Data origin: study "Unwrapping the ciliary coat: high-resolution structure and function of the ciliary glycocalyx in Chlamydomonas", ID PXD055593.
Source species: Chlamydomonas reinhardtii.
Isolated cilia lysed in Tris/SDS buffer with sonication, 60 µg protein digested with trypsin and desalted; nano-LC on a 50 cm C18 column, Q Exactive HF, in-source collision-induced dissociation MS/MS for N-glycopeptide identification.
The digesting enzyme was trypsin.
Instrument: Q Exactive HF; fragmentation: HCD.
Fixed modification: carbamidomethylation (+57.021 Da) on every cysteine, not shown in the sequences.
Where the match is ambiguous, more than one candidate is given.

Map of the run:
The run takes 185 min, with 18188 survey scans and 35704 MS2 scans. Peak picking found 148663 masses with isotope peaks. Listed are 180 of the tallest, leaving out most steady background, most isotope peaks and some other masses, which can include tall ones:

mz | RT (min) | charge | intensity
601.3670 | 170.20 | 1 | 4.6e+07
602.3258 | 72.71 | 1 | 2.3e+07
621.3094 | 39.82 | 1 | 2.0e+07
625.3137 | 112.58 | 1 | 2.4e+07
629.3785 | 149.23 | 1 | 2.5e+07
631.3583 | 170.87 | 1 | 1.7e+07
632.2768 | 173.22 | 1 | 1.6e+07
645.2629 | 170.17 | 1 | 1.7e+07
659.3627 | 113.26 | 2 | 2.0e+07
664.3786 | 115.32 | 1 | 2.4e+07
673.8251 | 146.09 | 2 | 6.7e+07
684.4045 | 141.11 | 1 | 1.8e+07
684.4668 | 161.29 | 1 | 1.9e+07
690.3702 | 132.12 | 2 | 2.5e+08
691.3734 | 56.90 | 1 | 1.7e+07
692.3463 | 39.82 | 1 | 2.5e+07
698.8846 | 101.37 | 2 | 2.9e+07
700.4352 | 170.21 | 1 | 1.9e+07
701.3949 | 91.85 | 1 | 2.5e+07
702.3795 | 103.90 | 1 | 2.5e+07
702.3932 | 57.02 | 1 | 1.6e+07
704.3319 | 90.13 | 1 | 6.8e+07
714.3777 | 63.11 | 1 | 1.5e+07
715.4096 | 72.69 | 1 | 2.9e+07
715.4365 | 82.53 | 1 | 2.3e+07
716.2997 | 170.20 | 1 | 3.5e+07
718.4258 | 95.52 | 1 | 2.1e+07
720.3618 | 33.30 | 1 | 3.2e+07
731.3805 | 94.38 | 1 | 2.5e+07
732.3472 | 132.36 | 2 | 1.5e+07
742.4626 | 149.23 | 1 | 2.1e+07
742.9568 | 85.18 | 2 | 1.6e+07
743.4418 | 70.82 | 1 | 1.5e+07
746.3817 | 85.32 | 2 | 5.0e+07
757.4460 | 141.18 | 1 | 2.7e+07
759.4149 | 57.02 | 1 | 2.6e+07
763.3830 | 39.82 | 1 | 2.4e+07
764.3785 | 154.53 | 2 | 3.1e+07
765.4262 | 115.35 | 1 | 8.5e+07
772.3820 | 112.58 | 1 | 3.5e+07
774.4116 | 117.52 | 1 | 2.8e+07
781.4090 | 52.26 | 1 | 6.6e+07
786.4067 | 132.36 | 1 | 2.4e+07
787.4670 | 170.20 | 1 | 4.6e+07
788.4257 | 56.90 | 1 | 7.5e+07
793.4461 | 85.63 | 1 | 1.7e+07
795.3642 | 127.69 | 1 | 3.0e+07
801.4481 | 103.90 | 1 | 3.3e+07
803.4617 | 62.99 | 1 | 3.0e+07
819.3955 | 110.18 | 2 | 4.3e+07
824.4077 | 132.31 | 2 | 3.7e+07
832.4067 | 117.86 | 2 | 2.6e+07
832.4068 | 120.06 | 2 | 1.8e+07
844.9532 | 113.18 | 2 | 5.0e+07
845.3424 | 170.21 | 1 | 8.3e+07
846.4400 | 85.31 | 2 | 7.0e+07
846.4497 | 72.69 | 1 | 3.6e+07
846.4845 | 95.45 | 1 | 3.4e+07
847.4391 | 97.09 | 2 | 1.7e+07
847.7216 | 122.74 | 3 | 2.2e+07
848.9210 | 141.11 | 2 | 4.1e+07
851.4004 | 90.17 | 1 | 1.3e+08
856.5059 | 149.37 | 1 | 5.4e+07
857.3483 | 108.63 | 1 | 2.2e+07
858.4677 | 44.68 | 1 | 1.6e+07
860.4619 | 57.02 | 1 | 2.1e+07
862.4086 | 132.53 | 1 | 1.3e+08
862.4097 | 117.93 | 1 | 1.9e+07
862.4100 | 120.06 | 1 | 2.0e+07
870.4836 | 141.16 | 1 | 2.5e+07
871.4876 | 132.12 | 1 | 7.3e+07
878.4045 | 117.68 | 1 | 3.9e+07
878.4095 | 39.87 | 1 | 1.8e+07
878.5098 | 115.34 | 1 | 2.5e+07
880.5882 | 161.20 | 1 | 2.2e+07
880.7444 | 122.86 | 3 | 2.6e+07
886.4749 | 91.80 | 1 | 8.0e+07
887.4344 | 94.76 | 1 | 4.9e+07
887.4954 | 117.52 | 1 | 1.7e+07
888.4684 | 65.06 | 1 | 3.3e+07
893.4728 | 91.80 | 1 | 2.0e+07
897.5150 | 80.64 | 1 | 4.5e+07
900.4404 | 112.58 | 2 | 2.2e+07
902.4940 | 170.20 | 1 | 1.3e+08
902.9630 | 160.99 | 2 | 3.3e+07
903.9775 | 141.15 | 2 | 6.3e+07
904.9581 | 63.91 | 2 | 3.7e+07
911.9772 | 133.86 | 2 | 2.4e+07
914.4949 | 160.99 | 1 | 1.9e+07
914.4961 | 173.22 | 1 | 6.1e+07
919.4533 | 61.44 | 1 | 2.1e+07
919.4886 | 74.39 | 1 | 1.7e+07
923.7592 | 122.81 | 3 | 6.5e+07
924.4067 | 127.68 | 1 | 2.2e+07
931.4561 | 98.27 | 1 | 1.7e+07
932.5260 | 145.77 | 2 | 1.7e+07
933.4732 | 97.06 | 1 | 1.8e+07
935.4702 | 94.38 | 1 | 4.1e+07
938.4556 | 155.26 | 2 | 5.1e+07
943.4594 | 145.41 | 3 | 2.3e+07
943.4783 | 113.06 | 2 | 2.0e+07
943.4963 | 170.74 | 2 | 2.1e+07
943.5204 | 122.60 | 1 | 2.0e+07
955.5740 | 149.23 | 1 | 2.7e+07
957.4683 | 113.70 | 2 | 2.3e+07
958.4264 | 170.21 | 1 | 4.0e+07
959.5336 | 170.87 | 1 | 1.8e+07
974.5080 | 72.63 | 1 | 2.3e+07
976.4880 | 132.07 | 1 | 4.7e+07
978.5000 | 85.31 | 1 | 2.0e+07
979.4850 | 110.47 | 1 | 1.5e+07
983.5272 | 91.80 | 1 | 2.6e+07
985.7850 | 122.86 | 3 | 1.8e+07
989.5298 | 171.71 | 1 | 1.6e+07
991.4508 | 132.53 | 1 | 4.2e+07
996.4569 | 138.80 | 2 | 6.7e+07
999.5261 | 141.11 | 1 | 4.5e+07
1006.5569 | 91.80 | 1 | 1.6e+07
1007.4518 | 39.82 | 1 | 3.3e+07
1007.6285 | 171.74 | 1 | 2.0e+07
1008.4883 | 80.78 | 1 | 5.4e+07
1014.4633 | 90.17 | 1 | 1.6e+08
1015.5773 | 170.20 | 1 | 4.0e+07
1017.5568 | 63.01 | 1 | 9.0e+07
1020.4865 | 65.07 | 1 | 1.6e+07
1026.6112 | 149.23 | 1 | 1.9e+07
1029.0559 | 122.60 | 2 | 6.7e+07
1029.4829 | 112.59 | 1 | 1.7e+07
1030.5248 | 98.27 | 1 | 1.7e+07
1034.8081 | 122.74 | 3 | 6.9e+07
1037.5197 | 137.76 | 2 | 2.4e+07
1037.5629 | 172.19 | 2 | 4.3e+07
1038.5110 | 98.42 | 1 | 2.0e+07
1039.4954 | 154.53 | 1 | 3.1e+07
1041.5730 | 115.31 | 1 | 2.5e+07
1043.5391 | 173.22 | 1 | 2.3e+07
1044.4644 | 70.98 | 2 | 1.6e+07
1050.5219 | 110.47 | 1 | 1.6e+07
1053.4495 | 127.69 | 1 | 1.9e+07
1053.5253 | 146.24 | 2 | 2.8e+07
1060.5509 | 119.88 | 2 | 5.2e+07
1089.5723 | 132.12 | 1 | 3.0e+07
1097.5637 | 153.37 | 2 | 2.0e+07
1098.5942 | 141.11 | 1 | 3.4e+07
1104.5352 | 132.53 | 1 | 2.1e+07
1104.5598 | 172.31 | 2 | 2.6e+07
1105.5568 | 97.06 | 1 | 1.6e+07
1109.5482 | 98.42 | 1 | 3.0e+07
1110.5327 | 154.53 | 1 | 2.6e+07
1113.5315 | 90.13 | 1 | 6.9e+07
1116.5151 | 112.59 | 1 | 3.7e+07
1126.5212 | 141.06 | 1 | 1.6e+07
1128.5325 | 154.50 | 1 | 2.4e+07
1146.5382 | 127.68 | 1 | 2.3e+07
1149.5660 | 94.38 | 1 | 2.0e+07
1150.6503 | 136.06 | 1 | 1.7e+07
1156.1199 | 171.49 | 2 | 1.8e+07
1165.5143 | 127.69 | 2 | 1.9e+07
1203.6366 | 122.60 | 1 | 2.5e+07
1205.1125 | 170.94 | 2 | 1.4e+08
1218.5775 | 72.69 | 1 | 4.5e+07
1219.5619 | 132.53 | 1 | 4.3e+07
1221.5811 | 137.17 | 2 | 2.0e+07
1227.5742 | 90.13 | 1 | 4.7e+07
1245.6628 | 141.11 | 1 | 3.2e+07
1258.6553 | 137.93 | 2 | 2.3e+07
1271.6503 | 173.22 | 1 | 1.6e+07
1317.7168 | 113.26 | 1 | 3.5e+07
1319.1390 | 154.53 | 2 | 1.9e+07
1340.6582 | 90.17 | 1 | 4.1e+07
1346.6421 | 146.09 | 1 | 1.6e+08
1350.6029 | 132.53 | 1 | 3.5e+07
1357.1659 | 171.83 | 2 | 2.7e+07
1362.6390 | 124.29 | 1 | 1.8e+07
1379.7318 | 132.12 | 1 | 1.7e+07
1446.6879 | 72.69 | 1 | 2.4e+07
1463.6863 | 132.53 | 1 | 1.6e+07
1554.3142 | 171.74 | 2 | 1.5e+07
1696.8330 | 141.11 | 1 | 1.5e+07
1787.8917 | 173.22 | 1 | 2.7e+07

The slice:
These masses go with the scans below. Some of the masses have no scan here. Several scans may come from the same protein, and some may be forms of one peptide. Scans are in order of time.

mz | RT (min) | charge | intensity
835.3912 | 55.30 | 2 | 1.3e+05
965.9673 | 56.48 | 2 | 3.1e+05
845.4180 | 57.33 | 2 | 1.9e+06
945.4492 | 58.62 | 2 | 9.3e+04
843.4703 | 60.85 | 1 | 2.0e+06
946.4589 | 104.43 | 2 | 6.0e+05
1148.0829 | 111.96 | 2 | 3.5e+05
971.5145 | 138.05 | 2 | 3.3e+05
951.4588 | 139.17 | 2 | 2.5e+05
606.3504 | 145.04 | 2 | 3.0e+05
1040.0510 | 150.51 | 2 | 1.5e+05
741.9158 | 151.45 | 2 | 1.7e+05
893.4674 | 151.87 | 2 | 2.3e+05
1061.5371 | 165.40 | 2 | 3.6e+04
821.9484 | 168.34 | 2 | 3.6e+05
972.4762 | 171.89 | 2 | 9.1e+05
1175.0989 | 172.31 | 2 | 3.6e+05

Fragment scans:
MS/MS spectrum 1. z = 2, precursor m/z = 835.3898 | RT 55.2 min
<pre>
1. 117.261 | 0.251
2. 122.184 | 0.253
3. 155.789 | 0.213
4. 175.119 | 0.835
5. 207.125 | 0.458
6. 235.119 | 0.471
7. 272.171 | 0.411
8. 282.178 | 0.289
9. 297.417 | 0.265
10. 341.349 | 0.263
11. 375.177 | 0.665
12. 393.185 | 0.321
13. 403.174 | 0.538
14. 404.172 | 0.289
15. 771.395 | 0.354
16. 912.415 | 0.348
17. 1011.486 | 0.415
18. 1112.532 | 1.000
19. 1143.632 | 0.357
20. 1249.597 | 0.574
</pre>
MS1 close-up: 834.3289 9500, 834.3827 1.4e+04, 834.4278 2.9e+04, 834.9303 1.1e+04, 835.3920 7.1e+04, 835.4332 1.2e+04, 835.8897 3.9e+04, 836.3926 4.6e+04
ID: EGPHHTVYWTTGER 0.90
Protein: MORN repeat-containing protein 3 (CHLRE_07g328350v5, A0A2K3DJP7)
Assigned peaks:
m/z 1112.53: y9
m/z 175.12: y1
m/z 1249.60: y10
m/z 403.17: b4-H2O
m/z 235.12: internal-PH
m/z 207.13: internal-PH-CO
m/z 1011.49: y8
m/z 912.42: y7

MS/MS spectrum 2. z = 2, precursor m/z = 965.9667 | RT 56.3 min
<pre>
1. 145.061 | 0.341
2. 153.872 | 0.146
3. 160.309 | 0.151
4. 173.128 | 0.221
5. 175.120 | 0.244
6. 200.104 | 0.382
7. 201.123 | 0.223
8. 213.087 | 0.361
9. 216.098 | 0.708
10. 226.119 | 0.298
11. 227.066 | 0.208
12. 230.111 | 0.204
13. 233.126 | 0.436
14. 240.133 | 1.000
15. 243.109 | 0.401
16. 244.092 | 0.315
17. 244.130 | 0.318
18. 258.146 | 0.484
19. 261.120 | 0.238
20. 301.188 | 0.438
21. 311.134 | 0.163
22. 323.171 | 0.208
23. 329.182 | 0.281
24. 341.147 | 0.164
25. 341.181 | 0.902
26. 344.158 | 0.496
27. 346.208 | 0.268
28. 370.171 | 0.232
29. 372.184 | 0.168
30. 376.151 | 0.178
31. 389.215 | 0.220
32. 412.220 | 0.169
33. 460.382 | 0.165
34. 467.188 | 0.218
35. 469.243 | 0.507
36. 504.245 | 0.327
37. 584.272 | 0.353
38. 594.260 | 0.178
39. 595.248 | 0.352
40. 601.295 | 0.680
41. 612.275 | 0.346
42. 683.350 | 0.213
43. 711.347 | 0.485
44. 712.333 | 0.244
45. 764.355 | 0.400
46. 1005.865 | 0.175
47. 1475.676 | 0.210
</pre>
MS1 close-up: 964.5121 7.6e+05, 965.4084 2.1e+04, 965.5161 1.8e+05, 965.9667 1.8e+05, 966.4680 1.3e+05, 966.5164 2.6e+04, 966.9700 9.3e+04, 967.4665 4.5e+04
ID: ISGAQPGSGANQVYPDKQN 0.90
Protein: Uncharacterized protein (CHLRE_06g263200v5, A0A2K3DMU7)
Assigned peaks:
m/z 240.13: b3-H2O
m/z 341.18: internal-PDK
m/z 216.10: internal-SGA
m/z 601.30: y5
m/z 469.24: internal-PDKQ
m/z 344.16: internal-SGAQ
m/z 258.15: b3
m/z 301.19: a4
m/z 243.11: y2-H2O
m/z 764.36: y6
m/z 584.27: y5-NH3
m/z 504.25: y4
m/z 244.09: y2-NH3
m/z 329.18: b4
m/z 261.12: y2
m/z 370.17: internal-QPGS
m/z 201.12: b2
m/z 173.13: a2
m/z 389.22: y3
m/z 376.15: internal-YPD
m/z 372.18: y3-NH3

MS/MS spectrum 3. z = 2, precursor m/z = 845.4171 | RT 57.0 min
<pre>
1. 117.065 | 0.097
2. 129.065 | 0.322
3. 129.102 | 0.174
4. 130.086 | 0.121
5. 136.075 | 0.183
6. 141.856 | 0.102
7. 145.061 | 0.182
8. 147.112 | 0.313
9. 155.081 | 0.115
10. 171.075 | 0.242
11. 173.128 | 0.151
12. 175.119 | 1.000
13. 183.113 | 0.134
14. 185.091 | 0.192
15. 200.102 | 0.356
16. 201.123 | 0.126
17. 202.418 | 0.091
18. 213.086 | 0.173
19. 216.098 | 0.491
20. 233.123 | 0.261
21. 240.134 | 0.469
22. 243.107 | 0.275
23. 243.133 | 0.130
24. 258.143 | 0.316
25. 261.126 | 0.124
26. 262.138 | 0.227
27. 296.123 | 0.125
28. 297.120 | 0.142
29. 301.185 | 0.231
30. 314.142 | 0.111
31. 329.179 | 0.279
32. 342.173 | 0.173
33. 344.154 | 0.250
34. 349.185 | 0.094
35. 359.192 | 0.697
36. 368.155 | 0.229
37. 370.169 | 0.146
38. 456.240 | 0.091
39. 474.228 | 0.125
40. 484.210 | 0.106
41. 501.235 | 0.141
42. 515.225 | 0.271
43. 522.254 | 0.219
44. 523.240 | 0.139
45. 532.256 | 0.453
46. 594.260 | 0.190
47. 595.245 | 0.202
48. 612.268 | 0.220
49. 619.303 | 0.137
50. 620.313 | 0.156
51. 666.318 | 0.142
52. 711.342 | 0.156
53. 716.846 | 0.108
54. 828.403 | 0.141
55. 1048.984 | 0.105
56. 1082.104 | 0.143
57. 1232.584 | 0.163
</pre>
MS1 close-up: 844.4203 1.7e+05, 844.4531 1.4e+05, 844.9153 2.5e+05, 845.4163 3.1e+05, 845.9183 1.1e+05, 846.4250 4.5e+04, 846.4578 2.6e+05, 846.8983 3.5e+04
ID: ISGAQPGSGANQVYPDK at M+1 0.95
Protein: Uncharacterized protein (CHLRE_06g263200v5, A0A2K3DMU7)
Assigned peaks:
m/z 359.19: y3
m/z 216.10: internal-SGA
m/z 240.13: b3-H2O
m/z 258.14: b3
m/z 147.11: y1
m/z 329.18: b4
m/z 243.11: internal-GAN
m/z 344.15: internal-SGAQ
m/z 301.19: a4
m/z 262.14: y2
m/z 522.25: y4
m/z 136.08: Imm-Y
m/z 129.10: y1-H2O
m/z 342.17: internal-NQV
m/z 1232.58: y12
m/z 173.13: a2
m/z 370.17: internal-QPGS
m/z 183.11: b2-H2O
m/z 201.12: b2
m/z 130.09: y1-NH3
m/z 314.14: internal-ANQ
m/z 484.21: internal-PGSGAN

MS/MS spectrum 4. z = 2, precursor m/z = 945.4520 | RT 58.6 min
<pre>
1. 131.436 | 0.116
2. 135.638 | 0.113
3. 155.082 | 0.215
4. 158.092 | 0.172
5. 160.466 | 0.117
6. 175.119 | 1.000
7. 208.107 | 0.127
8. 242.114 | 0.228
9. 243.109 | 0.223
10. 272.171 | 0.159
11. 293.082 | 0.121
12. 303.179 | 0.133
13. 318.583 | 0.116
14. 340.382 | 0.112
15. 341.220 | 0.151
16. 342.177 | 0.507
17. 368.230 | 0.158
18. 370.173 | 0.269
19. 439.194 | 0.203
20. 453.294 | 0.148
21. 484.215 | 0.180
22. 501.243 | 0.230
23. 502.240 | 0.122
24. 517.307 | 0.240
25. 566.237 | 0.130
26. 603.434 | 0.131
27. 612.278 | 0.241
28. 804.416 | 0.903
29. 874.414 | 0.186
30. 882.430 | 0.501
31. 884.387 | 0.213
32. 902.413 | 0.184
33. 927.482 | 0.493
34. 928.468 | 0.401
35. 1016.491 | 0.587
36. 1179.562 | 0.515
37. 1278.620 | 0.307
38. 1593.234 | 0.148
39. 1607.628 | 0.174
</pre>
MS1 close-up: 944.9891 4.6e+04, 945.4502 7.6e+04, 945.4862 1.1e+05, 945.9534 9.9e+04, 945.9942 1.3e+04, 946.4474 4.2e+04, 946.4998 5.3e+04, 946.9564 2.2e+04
ID: PGSGANQVYPDKQNMQR 0.99
Protein: Uncharacterized protein (CHLRE_06g263200v5, A0A2K3DMU7)
Assigned peaks:
m/z 175.12: y1
m/z 804.42: y6
m/z 1016.49: y8
m/z 1179.56: y9
m/z 342.18: a5
m/z 1278.62: y10
m/z 370.17: b5
m/z 612.28: b7
m/z 242.11: b3
m/z 243.11: internal-NQ
m/z 155.08: b2
m/z 874.41: b9
m/z 902.41: y7-NH3
m/z 484.22: b6
m/z 158.09: y1-NH3
m/z 303.18: y2

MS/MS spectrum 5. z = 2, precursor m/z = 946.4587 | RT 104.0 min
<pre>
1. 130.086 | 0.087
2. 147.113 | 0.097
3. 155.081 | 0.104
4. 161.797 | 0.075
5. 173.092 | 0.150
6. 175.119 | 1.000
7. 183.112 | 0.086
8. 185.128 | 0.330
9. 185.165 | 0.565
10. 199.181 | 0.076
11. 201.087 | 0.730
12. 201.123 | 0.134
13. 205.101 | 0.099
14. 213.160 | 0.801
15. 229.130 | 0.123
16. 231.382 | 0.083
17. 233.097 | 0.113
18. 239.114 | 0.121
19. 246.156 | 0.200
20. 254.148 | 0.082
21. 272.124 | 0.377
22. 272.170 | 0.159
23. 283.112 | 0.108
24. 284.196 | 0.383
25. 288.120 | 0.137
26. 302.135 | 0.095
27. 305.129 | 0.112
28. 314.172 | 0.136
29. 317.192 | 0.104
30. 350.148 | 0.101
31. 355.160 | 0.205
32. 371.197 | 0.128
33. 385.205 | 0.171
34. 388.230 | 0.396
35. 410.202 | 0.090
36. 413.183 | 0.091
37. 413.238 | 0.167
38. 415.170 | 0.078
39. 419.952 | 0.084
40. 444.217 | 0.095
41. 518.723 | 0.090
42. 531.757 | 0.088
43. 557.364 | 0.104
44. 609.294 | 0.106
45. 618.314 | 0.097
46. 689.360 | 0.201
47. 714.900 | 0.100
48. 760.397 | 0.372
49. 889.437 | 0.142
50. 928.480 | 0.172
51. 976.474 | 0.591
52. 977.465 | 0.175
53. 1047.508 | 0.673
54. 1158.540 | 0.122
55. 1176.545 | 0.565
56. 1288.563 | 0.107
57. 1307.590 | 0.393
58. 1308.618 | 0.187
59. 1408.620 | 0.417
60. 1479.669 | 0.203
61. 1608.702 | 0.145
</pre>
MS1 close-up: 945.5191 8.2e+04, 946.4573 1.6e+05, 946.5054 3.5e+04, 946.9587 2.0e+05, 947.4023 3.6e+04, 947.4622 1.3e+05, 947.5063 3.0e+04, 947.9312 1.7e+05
ID: VLAEATMEASEAATEAAAR 0.99
Protein: MORN repeat-containing protein 3 (CHLRE_07g328350v5, A0A2K3DJP7)
Assigned peaks:
m/z 175.12: y1
m/z 213.16: b2
m/z 201.09: internal-AE
m/z 1047.51: y11
m/z 976.47: y10
m/z 185.17: a2
m/z 1176.55: y12
m/z 1408.62: y14
m/z 388.23: y4
m/z 1307.59: y13
m/z 284.20: b3
m/z 272.12: internal-AEA
m/z 760.40: y8
m/z 185.13: internal-LA
m/z 1479.67: y15
m/z 689.36: y7
m/z 246.16: y2
m/z 385.21: internal-LAEA
m/z 413.24: b4
m/z 173.09: internal-AT
m/z 1608.70: y16
m/z 889.44: y9
m/z 288.12: internal-EAS
m/z 314.17: internal-LAE
m/z 371.20: y4-NH3
m/z 229.13: y2-NH3
m/z 1158.54: y12-H2O
m/z 233.10: internal-TM
m/z 317.19: y3
m/z 155.08: internal-AT-H2O
m/z 205.10: internal-TM-CO
m/z 618.31: y6
m/z 302.14: internal-EAT

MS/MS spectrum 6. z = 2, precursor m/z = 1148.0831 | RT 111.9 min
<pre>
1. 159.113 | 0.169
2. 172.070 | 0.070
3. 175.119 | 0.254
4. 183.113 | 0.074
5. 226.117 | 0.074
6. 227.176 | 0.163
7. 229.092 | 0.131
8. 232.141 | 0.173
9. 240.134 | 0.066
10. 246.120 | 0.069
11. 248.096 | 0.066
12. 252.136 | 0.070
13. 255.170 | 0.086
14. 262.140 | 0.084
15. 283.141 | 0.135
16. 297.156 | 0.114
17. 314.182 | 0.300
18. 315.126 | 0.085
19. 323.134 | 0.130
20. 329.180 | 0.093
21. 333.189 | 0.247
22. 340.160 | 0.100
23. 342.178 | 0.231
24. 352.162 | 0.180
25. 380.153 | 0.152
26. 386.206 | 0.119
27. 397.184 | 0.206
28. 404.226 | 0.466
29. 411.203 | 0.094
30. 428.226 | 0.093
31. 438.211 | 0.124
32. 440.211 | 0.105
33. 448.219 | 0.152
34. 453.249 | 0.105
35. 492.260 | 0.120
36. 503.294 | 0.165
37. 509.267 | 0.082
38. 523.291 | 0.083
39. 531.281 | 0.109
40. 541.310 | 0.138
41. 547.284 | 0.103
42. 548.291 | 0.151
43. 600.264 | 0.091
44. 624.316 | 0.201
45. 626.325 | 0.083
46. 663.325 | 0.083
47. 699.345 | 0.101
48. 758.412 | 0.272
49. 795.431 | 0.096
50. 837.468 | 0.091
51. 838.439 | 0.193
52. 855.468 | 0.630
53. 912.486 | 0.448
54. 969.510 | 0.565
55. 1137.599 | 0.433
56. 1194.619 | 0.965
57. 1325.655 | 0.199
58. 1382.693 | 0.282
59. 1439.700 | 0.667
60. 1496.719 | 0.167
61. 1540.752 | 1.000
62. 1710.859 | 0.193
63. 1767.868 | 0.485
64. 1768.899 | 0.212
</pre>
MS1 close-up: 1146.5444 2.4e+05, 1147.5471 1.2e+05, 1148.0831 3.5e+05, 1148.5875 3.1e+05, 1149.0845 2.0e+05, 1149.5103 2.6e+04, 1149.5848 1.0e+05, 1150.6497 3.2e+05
ID: SVGGGGLGGITGGMGPAGGPPGTVATGR 0.99
Protein: UspA domain-containing protein (CHLRE_03g211521v5, A0A2K3DZW6)
Assigned peaks:
m/z 1540.75: y18
m/z 1194.62: y14
m/z 1439.70: y17
m/z 855.47: y9
m/z 969.51: y11
m/z 1767.87: y21
m/z 404.23: y4
m/z 912.49: y10
m/z 1137.60: y13
m/z 1382.69: y16
m/z 758.41: y8
m/z 175.12: y1
m/z 333.19: y3
m/z 397.18: b6-H2O
m/z 624.32: b9-H2O
m/z 1325.66: y15
m/z 838.44: b11-H2O
m/z 1710.86: y20
m/z 232.14: y2
m/z 159.11: a2
m/z 503.29: y5
m/z 283.14: b4-H2O
m/z 229.09: internal-GGGG
m/z 340.16: b5-H2O
m/z 329.18: internal-GGIT
m/z 837.47: y9-H2O
m/z 663.33: y15++
m/z 226.12: b3-H2O
m/z 252.14: internal-GPP
m/z 172.07: internal-GGG

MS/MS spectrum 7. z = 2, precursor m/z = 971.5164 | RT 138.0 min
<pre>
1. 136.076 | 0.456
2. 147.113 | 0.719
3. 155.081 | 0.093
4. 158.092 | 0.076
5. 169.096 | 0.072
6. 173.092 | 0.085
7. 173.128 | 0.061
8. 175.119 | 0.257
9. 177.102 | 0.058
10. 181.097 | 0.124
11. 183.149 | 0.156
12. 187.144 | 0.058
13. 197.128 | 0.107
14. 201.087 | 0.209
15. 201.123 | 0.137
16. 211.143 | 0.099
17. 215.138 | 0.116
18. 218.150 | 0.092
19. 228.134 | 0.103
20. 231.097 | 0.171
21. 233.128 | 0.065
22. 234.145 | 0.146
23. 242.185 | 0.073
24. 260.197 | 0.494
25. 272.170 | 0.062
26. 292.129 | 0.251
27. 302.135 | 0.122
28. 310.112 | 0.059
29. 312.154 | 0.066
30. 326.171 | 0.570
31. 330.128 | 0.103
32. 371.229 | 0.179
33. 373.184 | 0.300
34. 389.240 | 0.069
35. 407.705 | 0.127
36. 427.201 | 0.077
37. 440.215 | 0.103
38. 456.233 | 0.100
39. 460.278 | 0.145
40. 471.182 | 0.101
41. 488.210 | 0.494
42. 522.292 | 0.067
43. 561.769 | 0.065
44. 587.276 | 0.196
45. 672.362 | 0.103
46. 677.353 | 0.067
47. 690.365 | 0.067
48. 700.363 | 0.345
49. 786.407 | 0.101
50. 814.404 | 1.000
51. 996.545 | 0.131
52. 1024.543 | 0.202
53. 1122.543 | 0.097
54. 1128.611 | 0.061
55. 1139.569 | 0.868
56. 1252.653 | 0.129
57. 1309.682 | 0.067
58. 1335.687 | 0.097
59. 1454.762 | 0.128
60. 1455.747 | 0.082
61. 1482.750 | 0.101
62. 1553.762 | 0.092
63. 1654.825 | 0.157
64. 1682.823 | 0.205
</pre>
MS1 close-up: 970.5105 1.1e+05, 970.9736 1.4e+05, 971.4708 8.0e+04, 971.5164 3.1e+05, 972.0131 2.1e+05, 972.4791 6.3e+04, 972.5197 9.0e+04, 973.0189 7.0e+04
ID: RTDDVINPLDITEAELK 0.99
Protein: UspA domain-containing protein (CHLRE_03g211521v5, A0A2K3DZW6)
Assigned peaks:
m/z 814.40: b7
m/z 1139.57: b10
m/z 147.11: y1
m/z 326.17: internal-PLD
m/z 260.20: y2
m/z 488.21: b4
m/z 700.36: b6
m/z 373.18: b3
m/z 201.09: internal-EA
m/z 1682.82: b15
m/z 1024.54: b9
m/z 587.28: b5
m/z 371.23: y3-H2O
m/z 231.10: internal-TE
m/z 1654.83: a15
m/z 183.15: internal-PL-CO
m/z 460.28: y4
m/z 996.55: a9
m/z 1252.65: b11
m/z 302.14: internal-TEA
m/z 215.14: internal-IT
m/z 197.13: internal-IT-H2O
m/z 228.13: internal-IN
m/z 330.13: internal-DDV
m/z 672.36: y6-H2O
m/z 440.22: internal-NPLD
m/z 1482.75: b13
m/z 471.18: b4-NH3
m/z 786.41: a7
m/z 456.23: b8++
m/z 211.14: internal-PL
m/z 1335.69: b12-H2O
m/z 1122.54: b10-NH3
m/z 173.09: internal-EA-CO
m/z 242.19: y2-H2O
m/z 389.24: y3
m/z 677.35: b12++
m/z 690.37: y6
m/z 561.77: b10-NH3++
m/z 1128.61: y10
m/z 187.14: internal-IT-CO

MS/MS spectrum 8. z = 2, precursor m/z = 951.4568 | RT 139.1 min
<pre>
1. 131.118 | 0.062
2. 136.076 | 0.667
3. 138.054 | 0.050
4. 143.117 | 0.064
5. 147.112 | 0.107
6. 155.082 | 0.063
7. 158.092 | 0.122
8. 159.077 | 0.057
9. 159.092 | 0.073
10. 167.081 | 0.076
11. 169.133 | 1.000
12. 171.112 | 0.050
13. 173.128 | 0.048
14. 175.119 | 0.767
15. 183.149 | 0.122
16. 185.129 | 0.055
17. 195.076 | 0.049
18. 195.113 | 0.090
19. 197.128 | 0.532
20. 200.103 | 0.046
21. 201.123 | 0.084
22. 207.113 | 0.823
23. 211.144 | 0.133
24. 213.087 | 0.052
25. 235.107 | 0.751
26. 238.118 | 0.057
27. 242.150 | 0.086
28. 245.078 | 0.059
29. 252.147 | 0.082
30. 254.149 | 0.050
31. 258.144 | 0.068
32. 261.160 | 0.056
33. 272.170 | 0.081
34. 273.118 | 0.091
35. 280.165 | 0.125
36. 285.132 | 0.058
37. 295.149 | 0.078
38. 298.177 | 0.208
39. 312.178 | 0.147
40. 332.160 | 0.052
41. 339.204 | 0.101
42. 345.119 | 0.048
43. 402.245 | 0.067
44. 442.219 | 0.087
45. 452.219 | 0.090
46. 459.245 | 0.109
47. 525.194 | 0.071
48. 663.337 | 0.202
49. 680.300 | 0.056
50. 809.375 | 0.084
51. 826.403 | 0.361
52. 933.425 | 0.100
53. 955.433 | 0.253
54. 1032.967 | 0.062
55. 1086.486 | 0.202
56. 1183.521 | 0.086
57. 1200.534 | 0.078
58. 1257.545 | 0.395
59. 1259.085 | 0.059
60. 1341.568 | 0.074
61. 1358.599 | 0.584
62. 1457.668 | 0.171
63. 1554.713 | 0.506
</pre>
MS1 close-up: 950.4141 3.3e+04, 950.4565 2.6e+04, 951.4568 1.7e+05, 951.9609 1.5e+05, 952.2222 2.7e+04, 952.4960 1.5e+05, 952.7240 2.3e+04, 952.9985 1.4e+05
ID: YALPVTGNMEYGFFHR 0.99
Protein: Flagellar associated protein (fap144, A8JG37)
Assigned peaks:
m/z 169.13: internal-PV-CO
m/z 207.11: a2
m/z 175.12: y1
m/z 235.11: b2
m/z 136.08: Imm-Y
m/z 1358.60: y11
m/z 197.13: internal-PV
m/z 1554.71: y13
m/z 1257.55: y10
m/z 826.40: y6
m/z 955.43: y7
m/z 298.18: internal-PVT
m/z 1086.49: y8
m/z 663.34: y5
m/z 1457.67: y12
m/z 312.18: y2
m/z 211.14: internal-LP
m/z 280.17: internal-PVT-H2O
m/z 158.09: y1-NH3
m/z 183.15: internal-LP-CO
m/z 459.25: y3
m/z 273.12: internal-TGN
m/z 442.22: y3-NH3
m/z 201.12: internal-VT
m/z 809.38: y6-NH3
m/z 1200.53: y9
m/z 295.15: y2-NH3
m/z 1341.57: y11-NH3
m/z 258.14: internal-VTG
m/z 285.13: internal-FH
m/z 159.08: internal-TG
m/z 185.13: internal-AL
m/z 173.13: internal-VT-CO

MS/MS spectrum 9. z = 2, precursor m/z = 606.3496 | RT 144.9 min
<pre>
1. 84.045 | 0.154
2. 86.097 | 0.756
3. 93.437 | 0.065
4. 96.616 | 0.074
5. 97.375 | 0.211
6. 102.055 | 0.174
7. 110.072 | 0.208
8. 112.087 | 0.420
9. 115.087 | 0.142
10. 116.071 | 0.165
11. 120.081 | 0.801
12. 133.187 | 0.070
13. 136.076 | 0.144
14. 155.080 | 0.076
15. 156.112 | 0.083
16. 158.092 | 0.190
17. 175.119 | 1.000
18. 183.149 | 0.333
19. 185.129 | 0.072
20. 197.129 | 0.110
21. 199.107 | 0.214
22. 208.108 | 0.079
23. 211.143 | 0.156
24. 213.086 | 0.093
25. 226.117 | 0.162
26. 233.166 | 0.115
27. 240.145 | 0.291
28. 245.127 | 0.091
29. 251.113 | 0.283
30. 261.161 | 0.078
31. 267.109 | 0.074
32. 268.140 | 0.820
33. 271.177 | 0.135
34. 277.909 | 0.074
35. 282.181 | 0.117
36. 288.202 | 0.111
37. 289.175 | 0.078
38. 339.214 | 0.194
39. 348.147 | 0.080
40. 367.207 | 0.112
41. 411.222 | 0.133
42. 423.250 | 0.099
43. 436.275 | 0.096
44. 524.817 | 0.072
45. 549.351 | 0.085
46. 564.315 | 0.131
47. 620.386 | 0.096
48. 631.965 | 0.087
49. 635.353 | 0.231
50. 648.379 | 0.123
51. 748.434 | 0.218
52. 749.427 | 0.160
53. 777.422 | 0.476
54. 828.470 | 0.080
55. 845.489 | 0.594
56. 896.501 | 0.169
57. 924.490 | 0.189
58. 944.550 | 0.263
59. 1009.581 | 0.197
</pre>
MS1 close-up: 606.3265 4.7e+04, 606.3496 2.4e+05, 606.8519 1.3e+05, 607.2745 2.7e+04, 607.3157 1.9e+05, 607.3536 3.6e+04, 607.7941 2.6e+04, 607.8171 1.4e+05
ID: (pyro)-QRVPLAEFLR 0.99
Protein: IC97/Casc1 N-terminal domain-containing protein (CHLRE_14g631200v5, A0A2K3CYR5)
Assigned peaks:
m/z 175.12: y1
m/z 268.14: b2
m/z 120.08: Imm-F
m/z 86.10: Imm-L/I
m/z 845.49: y7
m/z 777.42: b7
m/z 112.09: Imm-R-NH3
m/z 183.15: internal-PL-CO
m/z 240.15: a2
m/z 251.11: b2-NH3
m/z 944.55: y8
m/z 635.35: y5
m/z 748.43: y6
m/z 339.21: a3
m/z 158.09: y1-NH3
m/z 924.49: b8
m/z 102.06: Imm-E
m/z 896.50: a8
m/z 749.43: a7
m/z 211.14: internal-PL
m/z 84.05: a1
m/z 271.18: y2-NH3
m/z 411.22: internal-PLAE
m/z 564.32: y4
m/z 648.38: b6
m/z 282.18: internal-PLA
m/z 233.17: internal-FL-CO
m/z 367.21: b3
m/z 288.20: y2
m/z 197.13: internal-VP
m/z 423.25: y7++
m/z 620.39: a6
m/z 828.47: y7-NH3
m/z 261.16: internal-FL
m/z 289.18: b5++
m/z 185.13: internal-LA

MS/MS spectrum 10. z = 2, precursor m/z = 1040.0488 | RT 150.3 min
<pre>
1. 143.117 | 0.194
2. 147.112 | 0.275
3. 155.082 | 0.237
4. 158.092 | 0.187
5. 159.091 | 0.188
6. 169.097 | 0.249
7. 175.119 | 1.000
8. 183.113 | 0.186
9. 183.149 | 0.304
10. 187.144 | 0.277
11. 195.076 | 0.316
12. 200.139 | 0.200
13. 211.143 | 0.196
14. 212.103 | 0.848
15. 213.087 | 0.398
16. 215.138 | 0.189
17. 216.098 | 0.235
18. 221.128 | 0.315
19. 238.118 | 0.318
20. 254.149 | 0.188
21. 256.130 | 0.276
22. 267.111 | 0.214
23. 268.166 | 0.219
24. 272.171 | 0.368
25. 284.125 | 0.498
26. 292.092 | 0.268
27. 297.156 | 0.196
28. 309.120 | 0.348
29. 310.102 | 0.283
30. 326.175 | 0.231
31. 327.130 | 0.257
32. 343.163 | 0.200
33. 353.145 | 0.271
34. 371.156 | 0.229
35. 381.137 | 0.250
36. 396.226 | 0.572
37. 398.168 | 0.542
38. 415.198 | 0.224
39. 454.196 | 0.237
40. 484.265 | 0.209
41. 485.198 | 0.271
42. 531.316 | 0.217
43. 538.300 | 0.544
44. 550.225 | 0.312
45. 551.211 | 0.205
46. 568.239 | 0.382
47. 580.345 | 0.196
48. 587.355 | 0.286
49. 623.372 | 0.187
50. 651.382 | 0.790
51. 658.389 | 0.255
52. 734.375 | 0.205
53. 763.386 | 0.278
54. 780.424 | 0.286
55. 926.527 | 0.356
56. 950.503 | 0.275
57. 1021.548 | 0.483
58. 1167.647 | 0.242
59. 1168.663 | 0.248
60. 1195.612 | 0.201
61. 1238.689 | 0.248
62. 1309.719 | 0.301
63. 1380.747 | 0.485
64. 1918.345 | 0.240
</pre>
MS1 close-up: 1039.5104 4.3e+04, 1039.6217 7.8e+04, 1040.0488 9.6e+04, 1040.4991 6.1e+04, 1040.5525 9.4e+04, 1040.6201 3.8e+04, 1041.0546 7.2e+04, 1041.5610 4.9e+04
ID: NPDASTIAAATQTLHNLAAAK 0.99
Protein: Flagellar associated protein (fap144, A8JG37)
Assigned peaks:
m/z 212.10: b2
m/z 398.17: b4
m/z 284.13: internal-PDA
m/z 1380.75: y14
m/z 568.24: b6-H2O
m/z 309.12: b3-H2O
m/z 195.08: b2-NH3
m/z 1309.72: y13
m/z 587.36: y6
m/z 310.10: b3-NH3
m/z 147.11: y1
m/z 485.20: b5
m/z 327.13: b3
m/z 381.14: b4-NH3
m/z 1238.69: y12
m/z 1167.65: y11
m/z 371.16: internal-PDAS
m/z 200.14: y2-H2O

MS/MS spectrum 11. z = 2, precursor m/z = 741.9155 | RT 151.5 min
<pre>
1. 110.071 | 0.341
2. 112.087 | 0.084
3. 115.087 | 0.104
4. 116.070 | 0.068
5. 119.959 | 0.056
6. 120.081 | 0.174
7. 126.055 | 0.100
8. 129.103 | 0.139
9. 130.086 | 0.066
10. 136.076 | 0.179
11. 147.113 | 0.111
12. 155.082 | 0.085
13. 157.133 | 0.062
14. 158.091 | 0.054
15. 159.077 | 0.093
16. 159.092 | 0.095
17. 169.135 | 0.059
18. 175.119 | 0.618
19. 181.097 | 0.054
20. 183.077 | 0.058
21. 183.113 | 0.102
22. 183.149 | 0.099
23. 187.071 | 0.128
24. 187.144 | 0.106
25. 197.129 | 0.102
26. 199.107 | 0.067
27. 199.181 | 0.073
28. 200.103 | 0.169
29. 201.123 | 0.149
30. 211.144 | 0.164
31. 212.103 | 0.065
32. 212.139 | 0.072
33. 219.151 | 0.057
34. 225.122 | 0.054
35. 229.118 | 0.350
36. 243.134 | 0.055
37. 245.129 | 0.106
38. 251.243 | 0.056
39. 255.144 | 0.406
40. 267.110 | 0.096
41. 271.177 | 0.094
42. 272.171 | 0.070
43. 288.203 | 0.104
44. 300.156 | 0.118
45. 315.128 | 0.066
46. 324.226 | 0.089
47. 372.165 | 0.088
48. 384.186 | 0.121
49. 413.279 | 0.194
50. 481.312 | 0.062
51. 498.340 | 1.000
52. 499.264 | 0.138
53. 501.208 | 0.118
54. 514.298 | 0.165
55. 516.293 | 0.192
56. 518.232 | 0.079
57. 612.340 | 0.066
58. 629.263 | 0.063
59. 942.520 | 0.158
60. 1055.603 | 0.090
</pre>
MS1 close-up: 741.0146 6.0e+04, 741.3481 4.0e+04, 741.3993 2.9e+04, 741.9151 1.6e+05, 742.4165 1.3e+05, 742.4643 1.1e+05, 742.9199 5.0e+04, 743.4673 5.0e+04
ID: LDAQLSELDPLLR 0.99
Protein: IC97/Casc1 N-terminal domain-containing protein (CHLRE_14g631200v5, A0A2K3CYR5)
Assigned peaks:
m/z 498.34: y4
m/z 175.12: y1
m/z 229.12: b2
m/z 942.52: y8
m/z 201.12: a2
m/z 300.16: b3
m/z 288.20: y2
m/z 271.18: y2-NH3
m/z 1055.60: y9
m/z 324.23: internal-PLL
m/z 112.09: Imm-R-NH3
m/z 315.13: internal-DAQ
m/z 481.31: y4-NH3
m/z 158.09: y1-NH3

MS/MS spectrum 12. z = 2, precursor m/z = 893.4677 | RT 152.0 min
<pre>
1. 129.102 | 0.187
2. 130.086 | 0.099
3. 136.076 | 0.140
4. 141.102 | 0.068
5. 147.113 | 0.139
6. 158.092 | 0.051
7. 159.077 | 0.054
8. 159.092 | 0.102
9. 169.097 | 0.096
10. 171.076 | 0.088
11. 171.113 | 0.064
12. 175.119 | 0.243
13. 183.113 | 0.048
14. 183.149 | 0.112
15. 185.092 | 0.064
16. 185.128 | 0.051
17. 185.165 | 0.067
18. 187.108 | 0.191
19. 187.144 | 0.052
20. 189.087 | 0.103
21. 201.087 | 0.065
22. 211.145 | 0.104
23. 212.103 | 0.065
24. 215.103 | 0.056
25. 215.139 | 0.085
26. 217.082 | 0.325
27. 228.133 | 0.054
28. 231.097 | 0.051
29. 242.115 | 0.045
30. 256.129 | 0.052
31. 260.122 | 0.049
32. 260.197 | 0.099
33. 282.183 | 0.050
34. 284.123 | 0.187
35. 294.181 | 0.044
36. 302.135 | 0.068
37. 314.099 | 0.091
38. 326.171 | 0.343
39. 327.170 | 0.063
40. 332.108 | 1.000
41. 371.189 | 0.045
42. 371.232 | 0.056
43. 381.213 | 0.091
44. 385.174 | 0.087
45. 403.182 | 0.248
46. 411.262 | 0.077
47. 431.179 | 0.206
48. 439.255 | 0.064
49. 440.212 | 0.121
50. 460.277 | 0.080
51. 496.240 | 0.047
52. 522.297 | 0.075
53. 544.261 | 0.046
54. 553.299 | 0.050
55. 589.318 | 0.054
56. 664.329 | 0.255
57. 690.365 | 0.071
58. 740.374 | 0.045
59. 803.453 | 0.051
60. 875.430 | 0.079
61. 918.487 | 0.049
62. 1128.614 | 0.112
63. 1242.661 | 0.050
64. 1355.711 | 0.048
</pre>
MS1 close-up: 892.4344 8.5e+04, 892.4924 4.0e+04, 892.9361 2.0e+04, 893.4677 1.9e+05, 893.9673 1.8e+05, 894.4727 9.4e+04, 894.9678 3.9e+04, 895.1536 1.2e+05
Compared with scan 7, the neutral mass is about 156.10 Da lighter. The peaks in common include that scan's y1, y2, y4, y6 and y10. Shifted by that mass: that scan's b3 to 217.08 (b2 here), b4 to 332.11 (b3 here), b5 to 431.18 (b4 here), b6 to 544.26 (b5 here).
ID: TDDVINPLDITEAELK 0.99
Protein: UspA domain-containing protein (CHLRE_03g211521v5, A0A2K3DZW6)
Assigned peaks:
m/z 332.11: b3
m/z 326.17: internal-PLD
m/z 217.08: b2
m/z 403.18: a4
m/z 431.18: b4
m/z 284.12: internal-TEA-H2O
m/z 129.10: y1-H2O
m/z 147.11: y1
m/z 440.21: internal-NPLD
m/z 1128.61: y10
m/z 189.09: a2
m/z 260.20: y2
m/z 130.09: y1-NH3
m/z 314.10: b3-H2O
m/z 460.28: y4
m/z 690.37: y6
m/z 302.14: internal-TEA
m/z 439.26: internal-PLDI
m/z 371.23: y3-H2O
m/z 589.32: y5
m/z 803.45: y7
m/z 1242.66: y11
m/z 918.49: y8
m/z 544.26: b5

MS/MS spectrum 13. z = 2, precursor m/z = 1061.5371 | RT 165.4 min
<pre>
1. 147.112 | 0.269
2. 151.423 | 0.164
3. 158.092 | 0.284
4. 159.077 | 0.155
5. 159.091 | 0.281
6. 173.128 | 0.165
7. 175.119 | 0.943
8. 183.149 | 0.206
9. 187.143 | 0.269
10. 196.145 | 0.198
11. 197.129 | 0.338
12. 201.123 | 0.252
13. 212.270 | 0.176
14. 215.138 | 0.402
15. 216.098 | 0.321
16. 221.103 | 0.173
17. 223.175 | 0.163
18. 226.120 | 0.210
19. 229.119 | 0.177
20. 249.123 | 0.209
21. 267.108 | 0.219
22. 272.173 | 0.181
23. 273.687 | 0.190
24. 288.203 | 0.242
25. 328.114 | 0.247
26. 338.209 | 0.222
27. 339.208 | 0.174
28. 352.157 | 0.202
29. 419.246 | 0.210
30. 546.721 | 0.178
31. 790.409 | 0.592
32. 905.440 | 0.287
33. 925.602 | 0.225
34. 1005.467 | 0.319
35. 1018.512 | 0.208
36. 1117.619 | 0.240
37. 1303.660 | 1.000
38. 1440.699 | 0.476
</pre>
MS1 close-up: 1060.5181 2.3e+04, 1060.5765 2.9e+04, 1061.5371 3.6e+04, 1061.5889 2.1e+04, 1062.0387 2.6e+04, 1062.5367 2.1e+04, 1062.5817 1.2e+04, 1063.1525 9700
ID: (pyro)-QLLSQEHGEVLDEIEMLR 0.99
Protein: Kinesin motor domain-containing protein (CHLRE_19g750197v5, A0A2K3CNE1)
Assigned peaks:
m/z 1303.66: y11
m/z 175.12: y1
m/z 790.41: y6
m/z 1440.70: y12
m/z 197.13: a2
m/z 216.10: internal-SQ
m/z 1005.47: b9
m/z 905.44: y7
m/z 158.09: y1-NH3
m/z 201.12: internal-LS
m/z 288.20: y2
m/z 338.21: b3
m/z 267.11: internal-EH
m/z 419.25: y3
m/z 1018.51: y8
m/z 229.12: internal-EV
m/z 173.13: internal-LS-CO

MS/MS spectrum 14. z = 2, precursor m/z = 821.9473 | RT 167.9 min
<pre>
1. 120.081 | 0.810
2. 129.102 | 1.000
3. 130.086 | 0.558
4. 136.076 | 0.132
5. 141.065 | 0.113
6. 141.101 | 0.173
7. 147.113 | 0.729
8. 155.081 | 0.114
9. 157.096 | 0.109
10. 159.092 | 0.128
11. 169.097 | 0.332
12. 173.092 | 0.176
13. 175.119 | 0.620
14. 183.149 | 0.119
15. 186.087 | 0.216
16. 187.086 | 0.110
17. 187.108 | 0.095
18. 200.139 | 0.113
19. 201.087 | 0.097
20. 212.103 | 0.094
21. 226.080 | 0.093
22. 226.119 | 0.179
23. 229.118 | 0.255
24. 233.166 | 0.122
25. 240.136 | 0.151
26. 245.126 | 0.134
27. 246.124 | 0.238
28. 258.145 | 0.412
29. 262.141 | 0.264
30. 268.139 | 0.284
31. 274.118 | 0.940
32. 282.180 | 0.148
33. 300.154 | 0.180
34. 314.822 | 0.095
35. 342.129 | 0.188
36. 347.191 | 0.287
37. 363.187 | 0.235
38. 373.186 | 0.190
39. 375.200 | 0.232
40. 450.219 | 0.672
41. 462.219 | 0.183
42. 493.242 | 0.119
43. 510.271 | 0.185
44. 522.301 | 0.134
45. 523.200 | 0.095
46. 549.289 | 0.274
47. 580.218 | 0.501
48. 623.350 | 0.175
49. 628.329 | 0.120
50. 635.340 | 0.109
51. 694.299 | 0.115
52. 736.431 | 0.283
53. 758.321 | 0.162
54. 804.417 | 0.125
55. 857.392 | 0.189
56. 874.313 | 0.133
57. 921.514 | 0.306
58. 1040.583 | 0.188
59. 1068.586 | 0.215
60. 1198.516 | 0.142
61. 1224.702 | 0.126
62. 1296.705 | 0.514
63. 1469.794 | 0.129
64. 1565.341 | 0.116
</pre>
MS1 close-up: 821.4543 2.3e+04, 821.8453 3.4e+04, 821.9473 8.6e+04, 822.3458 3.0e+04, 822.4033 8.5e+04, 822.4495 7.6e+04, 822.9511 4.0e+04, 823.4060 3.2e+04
ID: (pyro)-QRLELLGQFLDAEK 0.99
Protein: IC97/Casc1 N-terminal domain-containing protein (CHLRE_14g631200v5, A0A2K3CYR5)
Assigned peaks:
m/z 129.10: y1-H2O
m/z 120.08: Imm-F
m/z 147.11: y1
m/z 130.09: y1-NH3
m/z 1296.71: b11
m/z 258.15: y2-H2O
m/z 921.51: b8
m/z 347.19: y3
m/z 268.14: b2
m/z 736.43: b6
m/z 1068.59: b9
m/z 1040.58: a9
m/z 510.27: b4
m/z 462.22: y4
m/z 300.15: internal-LDA
m/z 623.35: b5
m/z 493.24: b4-NH3

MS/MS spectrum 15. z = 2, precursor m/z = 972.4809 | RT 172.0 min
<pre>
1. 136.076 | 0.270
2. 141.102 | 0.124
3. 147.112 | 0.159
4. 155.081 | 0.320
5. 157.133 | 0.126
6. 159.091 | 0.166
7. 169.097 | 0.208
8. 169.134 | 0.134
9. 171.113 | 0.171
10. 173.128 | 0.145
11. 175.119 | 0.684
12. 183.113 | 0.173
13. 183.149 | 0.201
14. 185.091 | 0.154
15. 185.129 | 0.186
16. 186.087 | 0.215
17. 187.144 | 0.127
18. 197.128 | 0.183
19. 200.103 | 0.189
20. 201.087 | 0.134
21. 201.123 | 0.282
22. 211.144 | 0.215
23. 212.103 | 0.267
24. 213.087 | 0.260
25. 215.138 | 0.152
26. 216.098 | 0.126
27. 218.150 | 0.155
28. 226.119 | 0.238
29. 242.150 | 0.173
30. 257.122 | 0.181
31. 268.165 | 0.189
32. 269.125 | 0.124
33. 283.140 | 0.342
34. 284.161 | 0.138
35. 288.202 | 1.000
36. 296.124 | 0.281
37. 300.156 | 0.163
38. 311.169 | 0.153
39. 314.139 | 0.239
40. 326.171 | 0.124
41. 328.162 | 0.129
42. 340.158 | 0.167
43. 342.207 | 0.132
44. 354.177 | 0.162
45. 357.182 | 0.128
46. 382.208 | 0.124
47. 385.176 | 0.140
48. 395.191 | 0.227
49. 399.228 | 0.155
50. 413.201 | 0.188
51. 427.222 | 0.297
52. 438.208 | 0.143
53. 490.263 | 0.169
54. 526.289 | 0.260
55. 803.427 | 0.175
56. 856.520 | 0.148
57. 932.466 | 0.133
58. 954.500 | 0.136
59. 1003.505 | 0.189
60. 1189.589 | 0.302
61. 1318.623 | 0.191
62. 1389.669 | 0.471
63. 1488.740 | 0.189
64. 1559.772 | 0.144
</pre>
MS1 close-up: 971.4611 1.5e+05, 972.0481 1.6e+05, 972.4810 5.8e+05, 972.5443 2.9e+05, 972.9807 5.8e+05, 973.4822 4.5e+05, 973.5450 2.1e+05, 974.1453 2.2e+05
ID: GAAGGAAVAEWAEALESDLR 0.99
Protein: IC97/Casc1 N-terminal domain-containing protein (CHLRE_14g631200v5, A0A2K3CYR5)
Assigned peaks:
m/z 288.20: y2
m/z 175.12: y1
m/z 1389.67: y12
m/z 1189.59: y10
m/z 186.09: internal-AGG
m/z 1318.62: y11
m/z 1003.51: y9
m/z 1488.74: y13
m/z 200.10: b3
m/z 257.12: b4
m/z 803.43: y7
m/z 242.15: internal-AAV
m/z 490.26: y4
m/z 159.09: Imm-W
m/z 300.16: internal-VAE
m/z 1559.77: y14
m/z 438.21: b7-H2O
m/z 385.18: b6
m/z 932.47: y8

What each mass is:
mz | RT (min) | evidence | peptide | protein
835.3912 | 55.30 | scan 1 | EGPHHTVYWTTGER | MORN repeat-containing protein 3 (A0A2K3DJP7)
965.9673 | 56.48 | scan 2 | ISGAQPGSGANQVYPDKQN | Uncharacterized protein (A0A2K3DMU7)
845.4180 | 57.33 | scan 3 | ISGAQPGSGANQVYPDK at M+1 | Uncharacterized protein (A0A2K3DMU7)
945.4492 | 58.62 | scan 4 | PGSGANQVYPDKQNMQR | Uncharacterized protein (A0A2K3DMU7)
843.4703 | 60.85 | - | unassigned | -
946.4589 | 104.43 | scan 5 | VLAEATMEASEAATEAAAR | MORN repeat-containing protein 3 (A0A2K3DJP7)
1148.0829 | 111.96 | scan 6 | SVGGGGLGGITGGMGPAGGPPGTVATGR | UspA domain-containing protein (A0A2K3DZW6)
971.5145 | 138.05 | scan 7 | RTDDVINPLDITEAELK | UspA domain-containing protein (A0A2K3DZW6)
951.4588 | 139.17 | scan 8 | YALPVTGNMEYGFFHR | fap144
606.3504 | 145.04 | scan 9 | (pyro)-QRVPLAEFLR | IC97/Casc1 N-terminal domain-containing protein (A0A2K3CYR5)
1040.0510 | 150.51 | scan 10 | NPDASTIAAATQTLHNLAAAK | fap144
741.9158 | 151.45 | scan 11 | LDAQLSELDPLLR | IC97/Casc1 N-terminal domain-containing protein (A0A2K3CYR5)
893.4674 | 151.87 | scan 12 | TDDVINPLDITEAELK | UspA domain-containing protein (A0A2K3DZW6)
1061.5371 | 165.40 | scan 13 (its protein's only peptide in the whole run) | (pyro)-QLLSQEHGEVLDEIEMLR | Kinesin motor domain-containing protein (A0A2K3CNE1) (rests on one peptide)
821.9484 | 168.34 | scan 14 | (pyro)-QRLELLGQFLDAEK | IC97/Casc1 N-terminal domain-containing protein (A0A2K3CYR5)
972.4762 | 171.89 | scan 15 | GAAGGAAVAEWAEALESDLR | IC97/Casc1 N-terminal domain-containing protein (A0A2K3CYR5)
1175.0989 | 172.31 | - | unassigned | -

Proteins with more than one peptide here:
- Scans 1 and 5: 2 peptides of MORN repeat-containing protein 3 (CHLRE_07g328350v5, A0A2K3DJP7). These scans cover residues 33-46 and 236-254 of its 256 residues.
- Scans 2, 3 and 4: 3 peptides of Uncharacterized protein (CHLRE_06g263200v5, A0A2K3DMU7). These scans cover residues 172-193 of its 193 residues.
- Scans 6, 7 and 12: 3 peptides of UspA domain-containing protein (CHLRE_03g211521v5, A0A2K3DZW6). These scans cover residues 21-37 and 176-203 of its 335 residues.
- Scans 8 and 10: 2 peptides of Flagellar associated protein (fap144, A8JG37). These scans cover residues 57-77 and 87-102 of its 144 residues.
- Scans 9, 11, 14 and 15: 4 peptides of IC97/Casc1 N-terminal domain-containing protein (CHLRE_14g631200v5, A0A2K3CYR5). These scans cover residues 54-67, 70-82, 115-124 and 205-224 of its 760 residues.